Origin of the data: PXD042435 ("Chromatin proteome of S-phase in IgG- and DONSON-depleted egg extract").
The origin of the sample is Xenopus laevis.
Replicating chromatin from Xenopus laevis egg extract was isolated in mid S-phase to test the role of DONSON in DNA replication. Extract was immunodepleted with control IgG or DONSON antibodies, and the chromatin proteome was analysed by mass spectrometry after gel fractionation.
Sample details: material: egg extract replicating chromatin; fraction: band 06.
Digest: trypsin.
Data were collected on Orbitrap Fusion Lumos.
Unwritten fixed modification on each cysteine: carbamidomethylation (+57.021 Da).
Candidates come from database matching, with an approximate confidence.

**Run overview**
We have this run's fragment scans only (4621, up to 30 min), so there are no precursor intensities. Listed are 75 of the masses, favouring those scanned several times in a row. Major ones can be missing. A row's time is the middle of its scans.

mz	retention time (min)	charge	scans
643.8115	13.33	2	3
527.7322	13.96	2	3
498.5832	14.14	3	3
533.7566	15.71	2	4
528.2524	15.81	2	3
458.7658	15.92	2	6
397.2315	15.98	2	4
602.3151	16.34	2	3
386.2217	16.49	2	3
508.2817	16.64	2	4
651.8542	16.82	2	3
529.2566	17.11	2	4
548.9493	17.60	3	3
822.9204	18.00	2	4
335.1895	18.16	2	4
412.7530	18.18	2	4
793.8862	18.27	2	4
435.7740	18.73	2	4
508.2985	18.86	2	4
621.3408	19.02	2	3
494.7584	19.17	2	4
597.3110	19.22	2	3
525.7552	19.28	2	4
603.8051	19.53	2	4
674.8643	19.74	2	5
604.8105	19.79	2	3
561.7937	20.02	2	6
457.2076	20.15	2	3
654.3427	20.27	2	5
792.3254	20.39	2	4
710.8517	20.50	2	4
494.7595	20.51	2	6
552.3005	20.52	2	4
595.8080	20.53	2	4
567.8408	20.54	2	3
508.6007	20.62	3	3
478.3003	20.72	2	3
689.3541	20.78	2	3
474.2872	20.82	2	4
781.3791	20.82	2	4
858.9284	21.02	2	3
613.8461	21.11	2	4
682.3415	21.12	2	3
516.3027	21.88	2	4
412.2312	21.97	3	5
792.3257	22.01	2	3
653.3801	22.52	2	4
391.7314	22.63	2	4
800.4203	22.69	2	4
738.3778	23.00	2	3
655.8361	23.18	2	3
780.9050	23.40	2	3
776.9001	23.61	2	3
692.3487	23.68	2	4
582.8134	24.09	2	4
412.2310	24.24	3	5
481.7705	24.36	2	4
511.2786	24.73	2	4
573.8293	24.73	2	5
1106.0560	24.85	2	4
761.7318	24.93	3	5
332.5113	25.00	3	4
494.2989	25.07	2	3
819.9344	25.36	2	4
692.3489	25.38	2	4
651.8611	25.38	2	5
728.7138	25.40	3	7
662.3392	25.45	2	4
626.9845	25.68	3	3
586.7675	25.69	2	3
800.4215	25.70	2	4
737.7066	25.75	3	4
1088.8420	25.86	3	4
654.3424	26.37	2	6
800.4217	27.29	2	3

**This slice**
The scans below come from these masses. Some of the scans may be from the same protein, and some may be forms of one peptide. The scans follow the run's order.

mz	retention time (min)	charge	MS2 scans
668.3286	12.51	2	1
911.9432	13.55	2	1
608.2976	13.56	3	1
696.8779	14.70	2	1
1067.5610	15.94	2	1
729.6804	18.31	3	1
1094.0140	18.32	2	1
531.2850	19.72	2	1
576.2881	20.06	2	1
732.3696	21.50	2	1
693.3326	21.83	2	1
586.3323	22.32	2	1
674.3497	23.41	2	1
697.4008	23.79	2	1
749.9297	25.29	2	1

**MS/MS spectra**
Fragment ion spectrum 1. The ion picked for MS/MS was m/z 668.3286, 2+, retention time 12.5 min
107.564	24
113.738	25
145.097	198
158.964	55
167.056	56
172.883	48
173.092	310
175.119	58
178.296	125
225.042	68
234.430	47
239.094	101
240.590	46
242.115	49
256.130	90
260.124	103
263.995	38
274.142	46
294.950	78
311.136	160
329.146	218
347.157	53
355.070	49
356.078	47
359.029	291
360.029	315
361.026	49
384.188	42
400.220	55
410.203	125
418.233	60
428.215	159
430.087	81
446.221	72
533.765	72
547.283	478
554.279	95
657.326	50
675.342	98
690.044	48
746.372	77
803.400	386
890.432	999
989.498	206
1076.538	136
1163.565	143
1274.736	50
Marked peaks: 175.119 -> y1 | 547.283 -> y5 | 675.342 -> y6 | 746.372 -> y7 | 803.400 -> y8 | 890.432 -> y9 | 989.498 -> y10 | 1076.538 -> y11 | 1163.565 -> y12 | 173.092 -> b2 | 260.124 -> b3 | 347.157 -> b4 | 446.221 -> b5 | 657.326 -> y6-H2O | 242.115 -> b3-H2O | 329.146 -> b4-H2O | 428.215 -> b5-H2O | 145.097 -> a2 | 256.130 -> int SSV-H2O | 274.142 -> int SSV | 384.188 -> int AQPS
Sequences that fit: {"TASSVSGAQPSSTR": 0.99}

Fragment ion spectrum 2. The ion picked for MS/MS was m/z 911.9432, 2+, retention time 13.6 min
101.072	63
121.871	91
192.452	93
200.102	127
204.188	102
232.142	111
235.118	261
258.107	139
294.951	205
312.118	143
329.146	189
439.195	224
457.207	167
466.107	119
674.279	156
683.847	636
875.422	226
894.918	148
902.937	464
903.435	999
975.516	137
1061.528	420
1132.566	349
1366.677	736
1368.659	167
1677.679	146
Marked peaks: 232.142 -> y2 | 875.422 -> y8 | 1061.528 -> y10 | 1132.566 -> y11 | 1366.677 -> y13 | 683.847 -> y13²⁺ | 258.107 -> b2 | 329.146 -> b3 | 457.207 -> b4 | 312.118 -> b3-NH3 | 439.195 -> b4-H2O | 674.279 -> b6-NH3 | 101.072 -> a1 | 902.937 -> precursor-H2O²⁺ | 903.435 -> precursor-NH3²⁺ | 200.102 -> int AQ | 235.118 -> int PH
Sequences that fit: {"QEAQPHASVSQSNNLGR": 0.90}

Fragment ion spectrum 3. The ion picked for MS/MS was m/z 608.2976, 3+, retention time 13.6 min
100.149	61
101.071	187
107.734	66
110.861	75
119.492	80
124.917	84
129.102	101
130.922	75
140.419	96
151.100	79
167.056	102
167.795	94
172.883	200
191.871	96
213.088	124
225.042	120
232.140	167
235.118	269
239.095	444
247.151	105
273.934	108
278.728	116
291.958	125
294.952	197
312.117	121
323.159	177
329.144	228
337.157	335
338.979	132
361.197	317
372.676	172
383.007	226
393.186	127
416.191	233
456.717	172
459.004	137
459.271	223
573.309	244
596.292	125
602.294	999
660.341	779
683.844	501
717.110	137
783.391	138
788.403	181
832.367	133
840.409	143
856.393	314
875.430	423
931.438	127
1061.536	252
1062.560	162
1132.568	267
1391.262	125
The same neutral mass as scan 2, at another charge and at about the same time. The peaks in common include that scan's b3, y2, y8, y10, y11 and y13²⁺.
Marked peaks: 232.140 -> y2 | 459.271 -> y4 | 573.309 -> y5 | 660.341 -> y6 | 788.403 -> y7 | 875.430 -> y8 | 1061.536 -> y10 | 1132.568 -> y11 | 683.844 -> y13²⁺ | 783.391 -> y15²⁺ | 329.144 -> b3 | 312.117 -> b3-NH3 | 337.157 -> b6-H2O²⁺ | 372.676 -> b7-H2O²⁺ | 416.191 -> b8-H2O²⁺ | 101.071 -> a1 | 602.294 -> precursor-H2O³⁺ | 235.118 -> int PH | 393.186 -> int PHAS
Sequences that fit: {"QEAQPHASVSQSNNLGR": 0.99}

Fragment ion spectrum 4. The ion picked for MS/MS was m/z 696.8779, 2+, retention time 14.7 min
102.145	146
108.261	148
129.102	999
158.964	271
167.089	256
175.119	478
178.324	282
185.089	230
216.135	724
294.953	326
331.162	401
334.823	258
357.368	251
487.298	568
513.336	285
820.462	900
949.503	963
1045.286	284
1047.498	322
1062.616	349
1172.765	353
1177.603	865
Marked peaks: 175.119 -> y1 | 487.298 -> y4 | 820.462 -> y7 | 949.503 -> y8 | 1177.603 -> y10 | 216.135 -> b2 | 331.162 -> b3
Sequences that fit: {"SKDIEGLYPSKR": 0.99}

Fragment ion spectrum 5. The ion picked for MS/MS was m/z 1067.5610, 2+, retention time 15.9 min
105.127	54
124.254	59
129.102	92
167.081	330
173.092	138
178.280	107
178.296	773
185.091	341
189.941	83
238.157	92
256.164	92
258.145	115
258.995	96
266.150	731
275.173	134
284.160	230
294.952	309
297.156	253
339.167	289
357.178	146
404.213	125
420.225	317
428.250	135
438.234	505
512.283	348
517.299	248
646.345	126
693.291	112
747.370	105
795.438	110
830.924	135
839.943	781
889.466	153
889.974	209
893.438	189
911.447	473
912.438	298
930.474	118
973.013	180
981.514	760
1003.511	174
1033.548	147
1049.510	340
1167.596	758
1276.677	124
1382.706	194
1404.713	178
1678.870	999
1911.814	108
Marked peaks: 275.173 -> y2 | 404.213 -> y3 | 517.299 -> y4 | 646.345 -> y5 | 1167.596 -> y10 | 1382.706 -> y12 | 1678.870 -> y15 | 839.943 -> y15²⁺ | 889.466 -> y16²⁺ | 981.514 -> y18²⁺ | 173.092 -> b2 | 357.178 -> b4 | 930.474 -> b18²⁺ | 129.102 -> y1-H2O | 258.145 -> y2-NH3 | 747.370 -> y13-NH3²⁺ | 830.924 -> y15-H2O²⁺ | 973.013 -> y18-NH3²⁺ | 339.167 -> b4-H2O | 438.234 -> b5-H2O | 167.081 -> int PS-H2O | 185.091 -> int PS | 266.150 -> int PSV-H2O | 284.160 -> int PSV | 297.156 -> int PAQ | 512.283 -> int PAQSK | 889.974 -> y16²⁺ 13C
Sequences that fit: {"TAPSVPAQSKPSSHLELEQK": 0.90}

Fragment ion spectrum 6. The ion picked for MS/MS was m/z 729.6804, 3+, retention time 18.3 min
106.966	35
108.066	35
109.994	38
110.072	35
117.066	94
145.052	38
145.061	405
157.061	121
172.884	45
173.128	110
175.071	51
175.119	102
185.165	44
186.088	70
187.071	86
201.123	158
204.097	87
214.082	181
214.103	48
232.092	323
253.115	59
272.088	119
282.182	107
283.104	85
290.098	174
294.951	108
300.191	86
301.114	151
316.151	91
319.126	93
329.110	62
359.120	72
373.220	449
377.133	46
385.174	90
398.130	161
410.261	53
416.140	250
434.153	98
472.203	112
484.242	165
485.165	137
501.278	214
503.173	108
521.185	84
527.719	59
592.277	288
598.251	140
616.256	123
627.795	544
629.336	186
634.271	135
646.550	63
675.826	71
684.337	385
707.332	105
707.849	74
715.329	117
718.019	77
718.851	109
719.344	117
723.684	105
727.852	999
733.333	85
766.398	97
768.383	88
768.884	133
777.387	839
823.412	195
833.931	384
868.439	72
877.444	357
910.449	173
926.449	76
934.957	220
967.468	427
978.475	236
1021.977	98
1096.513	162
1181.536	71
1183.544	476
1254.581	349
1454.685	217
Marked peaks: 175.119 -> y1 | 373.220 -> y3 | 501.278 -> y4 | 629.336 -> y5 | 766.398 -> y6 | 823.412 -> y7 | 910.449 -> y8 | 967.468 -> y9 | 484.242 -> y9²⁺ | 1096.513 -> y10 | 1183.544 -> y11 | 592.277 -> y11²⁺ | 1254.581 -> y12 | 627.795 -> y12²⁺ | 684.337 -> y13²⁺ | 1454.685 -> y14 | 727.852 -> y14²⁺ | 777.387 -> y15²⁺ | 833.931 -> y16²⁺ | 877.444 -> y17²⁺ | 934.957 -> y18²⁺ | 978.475 -> y19²⁺ | 145.061 -> b2 | 232.092 -> b3 | 319.126 -> b4 | 434.153 -> b5 | 521.185 -> b6 | 634.271 -> b7 | 733.333 -> b8 | 675.826 -> y13-NH3²⁺ | 718.851 -> y14-H2O²⁺ | 719.344 -> y14-NH3²⁺ | 768.383 -> y15-H2O²⁺ | 868.439 -> y17-H2O²⁺ | 926.449 -> y18-NH3²⁺ | 214.082 -> b3-H2O | 301.114 -> b4-H2O | 416.140 -> b5-H2O | 503.173 -> b6-H2O | 616.256 -> b7-H2O | 715.329 -> b8-H2O | 117.066 -> a2 | 204.097 -> a3 | 723.684 -> precursor-H2O³⁺ | 157.061 -> int SS-H2O | 173.128 -> int SL-CO | 175.071 -> int SS | 187.071 -> int EG | 201.123 -> int SL | 272.088 -> int SSD-H2O | 282.182 -> int SLV-H2O | 290.098 -> int SSD | 300.191 -> int SLV | 316.151 -> int DSL | 377.133 -> int SSDS | 110.072 -> imm(H) | 768.884 -> y15-H2O²⁺ 13C
Sequences that fit: {"SGSSDSLVSLASEGSGHQQPTR": 0.99}

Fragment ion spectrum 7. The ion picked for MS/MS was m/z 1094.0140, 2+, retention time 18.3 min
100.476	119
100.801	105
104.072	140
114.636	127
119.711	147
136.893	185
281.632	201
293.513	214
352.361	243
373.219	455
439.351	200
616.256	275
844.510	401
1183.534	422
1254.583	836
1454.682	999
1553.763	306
Same neutral mass as scan 6, at another charge and at about the same time. Recurring here: that scan's y3, y11, y12 and y14.
Marked peaks: 373.219 -> y3 | 1183.534 -> y11 | 1254.583 -> y12 | 1454.682 -> y14 | 1553.763 -> y15 | 616.256 -> b7-H2O
Sequences that fit: {"SGSSDSLVSLASEGSGHQQPTR": 0.60}

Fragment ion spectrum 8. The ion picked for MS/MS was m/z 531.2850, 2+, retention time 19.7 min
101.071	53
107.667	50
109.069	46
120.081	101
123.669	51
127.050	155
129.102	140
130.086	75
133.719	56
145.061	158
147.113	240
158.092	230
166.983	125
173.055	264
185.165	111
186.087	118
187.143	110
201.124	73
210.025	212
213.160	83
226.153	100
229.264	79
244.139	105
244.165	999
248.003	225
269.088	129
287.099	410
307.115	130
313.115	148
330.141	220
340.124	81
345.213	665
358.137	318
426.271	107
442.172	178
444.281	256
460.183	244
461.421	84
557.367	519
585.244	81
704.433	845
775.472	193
Marked peaks: 147.113 -> y1 | 244.165 -> y2 | 345.213 -> y3 | 444.281 -> y4 | 557.367 -> y5 | 704.433 -> y6 | 775.472 -> y7 | 173.055 -> b2 | 287.099 -> b3 | 358.137 -> b4 | 129.102 -> y1-H2O | 130.086 -> y1-NH3 | 226.153 -> y2-H2O | 426.271 -> y4-H2O | 269.088 -> b3-H2O | 340.124 -> b4-H2O | 145.061 -> a2 | 330.141 -> a4 | 158.092 -> int NA-CO | 185.165 -> int LV-CO | 186.087 -> int NA | 201.124 -> int VT | 213.160 -> int LV | 120.081 -> imm(F)
Sequences that fit: {"GDNAFLVTPK": 0.99}

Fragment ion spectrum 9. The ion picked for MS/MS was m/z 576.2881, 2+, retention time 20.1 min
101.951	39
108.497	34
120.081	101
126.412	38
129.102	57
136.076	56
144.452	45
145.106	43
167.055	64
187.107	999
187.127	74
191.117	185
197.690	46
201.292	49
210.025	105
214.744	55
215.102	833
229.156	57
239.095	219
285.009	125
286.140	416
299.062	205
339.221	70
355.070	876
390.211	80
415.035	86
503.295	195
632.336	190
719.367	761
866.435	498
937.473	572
Marked peaks: 390.211 -> y3 | 503.295 -> y4 | 632.336 -> y5 | 719.367 -> y6 | 866.435 -> y7 | 937.473 -> y8 | 215.102 -> b2 | 286.140 -> b3 | 187.107 -> a2 | 120.081 -> imm(F)
Sequences that fit: {"DVAFSELQSR": 0.99}

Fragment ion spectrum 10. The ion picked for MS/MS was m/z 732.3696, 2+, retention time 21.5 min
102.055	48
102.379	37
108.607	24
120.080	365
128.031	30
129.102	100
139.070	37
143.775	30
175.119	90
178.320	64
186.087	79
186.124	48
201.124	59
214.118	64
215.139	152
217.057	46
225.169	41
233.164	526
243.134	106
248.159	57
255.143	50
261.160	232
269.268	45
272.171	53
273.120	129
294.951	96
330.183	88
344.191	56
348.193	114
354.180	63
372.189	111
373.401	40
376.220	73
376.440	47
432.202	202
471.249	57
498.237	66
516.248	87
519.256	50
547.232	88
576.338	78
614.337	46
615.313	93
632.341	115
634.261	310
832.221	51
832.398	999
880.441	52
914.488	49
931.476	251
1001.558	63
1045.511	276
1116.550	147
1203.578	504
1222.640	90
Marked peaks: 175.119 -> y1 | 272.171 -> y2 | 432.202 -> y3 | 547.232 -> y4 | 634.261 -> y5 | 832.398 -> y7 | 931.476 -> y8 | 1045.511 -> y9 | 1116.550 -> y10 | 1203.578 -> y11 | 261.160 -> b2 | 348.193 -> b3 | 632.341 -> b6 | 255.143 -> y2-NH3 | 330.183 -> b3-H2O | 516.248 -> b5-NH3 | 615.313 -> b6-NH3 | 233.164 -> a2 | 186.087 -> int AN | 186.124 -> int NV-CO | 201.124 -> int LS | 214.118 -> int NV | 273.120 -> int SAN | 372.189 -> int SANV | 120.080 -> imm(F)
Sequences that fit: {"FLSANVVVSDCPR": 0.99}

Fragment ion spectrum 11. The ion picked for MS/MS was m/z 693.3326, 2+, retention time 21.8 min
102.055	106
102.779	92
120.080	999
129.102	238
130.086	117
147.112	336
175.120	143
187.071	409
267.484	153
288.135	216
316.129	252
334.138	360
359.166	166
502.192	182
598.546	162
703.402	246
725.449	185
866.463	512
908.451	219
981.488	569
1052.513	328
Marked peaks: 147.112 -> y1 | 703.402 -> y6 | 866.463 -> y7 | 981.488 -> y8 | 1052.513 -> y9 | 187.071 -> b2 | 334.138 -> b3 | 129.102 -> y1-H2O | 130.086 -> y1-NH3 | 316.129 -> b3-H2O | 502.192 -> b5-H2O | 102.055 -> a1 | 120.080 -> imm(F)
Sequences that fit: {"EGFADYTEQVVK": 0.99}

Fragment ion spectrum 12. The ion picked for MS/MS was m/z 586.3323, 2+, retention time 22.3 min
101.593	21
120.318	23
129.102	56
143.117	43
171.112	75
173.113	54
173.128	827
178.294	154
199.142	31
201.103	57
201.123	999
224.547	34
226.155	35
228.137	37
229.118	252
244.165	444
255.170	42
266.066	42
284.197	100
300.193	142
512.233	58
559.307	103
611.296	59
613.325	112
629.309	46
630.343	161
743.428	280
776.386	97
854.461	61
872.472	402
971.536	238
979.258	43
Marked peaks: 244.165 -> y2 | 559.307 -> y5 | 630.343 -> y6 | 743.428 -> y7 | 872.472 -> y8 | 971.536 -> y9 | 201.123 -> b2 | 300.193 -> b3 | 129.102 -> y1-H2O | 226.155 -> y2-H2O | 613.325 -> y6-NH3 | 854.461 -> y8-H2O | 173.128 -> a2 | 229.118 -> int VE
Sequences that fit: {"SLVEIADTVPK": 0.99}

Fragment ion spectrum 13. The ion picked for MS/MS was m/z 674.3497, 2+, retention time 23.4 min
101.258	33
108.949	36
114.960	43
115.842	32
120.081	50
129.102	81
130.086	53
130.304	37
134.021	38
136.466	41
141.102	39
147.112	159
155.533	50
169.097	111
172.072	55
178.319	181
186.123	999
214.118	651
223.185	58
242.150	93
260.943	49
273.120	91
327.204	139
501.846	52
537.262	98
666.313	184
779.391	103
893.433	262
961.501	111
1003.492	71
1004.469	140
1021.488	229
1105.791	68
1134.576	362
Marked peaks: 147.112 -> y1 | 537.262 -> y4 | 666.313 -> y5 | 779.391 -> y6 | 893.433 -> y7 | 1021.488 -> y8 | 1134.576 -> y9 | 214.118 -> b2 | 327.204 -> b3 | 129.102 -> y1-H2O | 130.086 -> y1-NH3 | 1003.492 -> y8-H2O | 1004.469 -> y8-NH3 | 186.123 -> a2 | 242.150 -> int LQ | 120.081 -> imm(F)
Sequences that fit: {"NVLQNLENFEK": 0.99}

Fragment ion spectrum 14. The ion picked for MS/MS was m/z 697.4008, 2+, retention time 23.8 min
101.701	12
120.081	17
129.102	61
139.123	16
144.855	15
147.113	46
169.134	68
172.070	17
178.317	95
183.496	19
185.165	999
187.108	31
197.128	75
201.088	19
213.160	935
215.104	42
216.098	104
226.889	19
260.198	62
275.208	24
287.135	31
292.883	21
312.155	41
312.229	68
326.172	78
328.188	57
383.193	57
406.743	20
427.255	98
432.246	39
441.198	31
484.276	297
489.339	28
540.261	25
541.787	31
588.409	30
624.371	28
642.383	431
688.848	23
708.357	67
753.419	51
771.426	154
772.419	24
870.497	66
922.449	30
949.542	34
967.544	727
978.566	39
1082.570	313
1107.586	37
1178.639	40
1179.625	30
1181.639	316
Marked peaks: 147.113 -> y1 | 260.198 -> y2 | 432.246 -> y4 | 642.383 -> y6 | 771.426 -> y7 | 870.497 -> y8 | 967.544 -> y9 | 484.276 -> y9²⁺ | 1082.570 -> y10 | 541.787 -> y10²⁺ | 1181.639 -> y11 | 213.160 -> b2 | 312.229 -> b3 | 427.255 -> b4 | 129.102 -> y1-H2O | 624.371 -> y6-H2O | 753.419 -> y7-H2O | 949.542 -> y9-H2O | 185.165 -> a2 | 169.134 -> int PV-CO | 187.108 -> int VD-CO | 197.128 -> int PV | 215.104 -> int VD | 312.155 -> int VDP | 326.172 -> int PVE | 328.188 -> int IVD | 383.193 -> int PLGD | 441.198 -> int DPVE
Sequences that fit: {"VIVDPVEPLGDLK": 0.99}

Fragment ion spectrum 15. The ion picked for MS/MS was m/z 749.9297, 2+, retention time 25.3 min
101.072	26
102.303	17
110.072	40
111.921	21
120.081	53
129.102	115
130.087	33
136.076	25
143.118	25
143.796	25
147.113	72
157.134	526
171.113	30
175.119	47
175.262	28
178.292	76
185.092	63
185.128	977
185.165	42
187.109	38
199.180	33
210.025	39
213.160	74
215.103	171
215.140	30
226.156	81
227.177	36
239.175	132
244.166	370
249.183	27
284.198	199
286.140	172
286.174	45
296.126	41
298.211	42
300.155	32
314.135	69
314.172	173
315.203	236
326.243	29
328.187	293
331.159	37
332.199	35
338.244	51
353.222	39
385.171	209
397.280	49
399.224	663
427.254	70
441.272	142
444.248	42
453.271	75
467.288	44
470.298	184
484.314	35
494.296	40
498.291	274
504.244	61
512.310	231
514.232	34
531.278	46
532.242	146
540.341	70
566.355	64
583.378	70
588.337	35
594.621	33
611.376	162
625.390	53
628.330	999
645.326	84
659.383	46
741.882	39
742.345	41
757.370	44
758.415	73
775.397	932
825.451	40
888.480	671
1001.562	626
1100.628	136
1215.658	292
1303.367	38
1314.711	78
Marked peaks: 147.113 -> y1 | 244.166 -> y2 | 315.203 -> y3 | 444.248 -> y4 | 531.278 -> y5 | 628.330 -> y6 | 775.397 -> y7 | 888.480 -> y8 | 1001.562 -> y9 | 1100.628 -> y10 | 1215.658 -> y11 | 185.128 -> b2 | 284.198 -> b3 | 399.224 -> b4 | 498.291 -> b5 | 611.376 -> b6 | 129.102 -> y1-H2O | 130.087 -> y1-NH3 | 226.156 -> y2-H2O | 157.134 -> a2 | 470.298 -> a5 | 583.378 -> a6 | 185.092 -> int PS | 185.165 -> int LV-CO | 187.109 -> int VD-CO | 199.180 -> int LL-CO | 213.160 -> int LV | 215.103 -> int VD | 227.177 -> int LL | 296.126 -> int PSE-H2O | 314.135 -> int PSE | 314.172 -> int VDV | 326.243 -> int VLL | 328.187 -> int LVD | 385.171 -> int PSEA | 427.254 -> int LVDV | 441.272 -> int DVLL | 120.081 -> imm(F)
Sequences that fit: {"ALVDVLLFPSEAPK": 0.99}

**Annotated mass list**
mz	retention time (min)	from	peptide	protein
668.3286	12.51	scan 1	TASSVSGAQPSSTR	mtbp
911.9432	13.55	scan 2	QEAQPHASVSQSNNLGR	mtbp
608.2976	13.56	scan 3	QEAQPHASVSQSNNLGR	mtbp
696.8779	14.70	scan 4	SKDIEGLYPSKR	mtbp
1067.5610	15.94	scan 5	TAPSVPAQSKPSSHLELEQK	mtbp
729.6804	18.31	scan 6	SGSSDSLVSLASEGSGHQQPTR	mtbp
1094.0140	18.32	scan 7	SGSSDSLVSLASEGSGHQQPTR (uncertain)	mtbp, if the peptide is right
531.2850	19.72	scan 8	GDNAFLVTPK	mtbp
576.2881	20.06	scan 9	DVAFSELQSR	mtbp
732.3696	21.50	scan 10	FLSANVVVSDCPR	mtbp
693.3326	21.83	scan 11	EGFADYTEQVVK	kap beta 3
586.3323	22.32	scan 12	SLVEIADTVPK	kap beta 3
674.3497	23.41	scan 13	NVLQNLENFEK	mtbp
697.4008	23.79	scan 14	VIVDPVEPLGDLK	trim28.S
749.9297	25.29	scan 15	ALVDVLLFPSEAPK	mtbp

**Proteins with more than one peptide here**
- Scans 1, 2, 3, 4, 5, 6, 8, 9, 10, 13 and 15: 10 peptides of Mdm2-binding protein (mtbp, Q6NRW0). These scans cover residues 144-157, 195-207, 456-472, 524-534, 592-601, 636-645, 702-713, 717-738, 744-757 and 760-779 of its 860 residues. Scan 7 may belong here too.
- Scans 11 and 12: 2 peptides of Importin-5 (kap beta 3, Q7ZTI8). These scans cover residues 249-259 and 704-715 of its 1107 residues.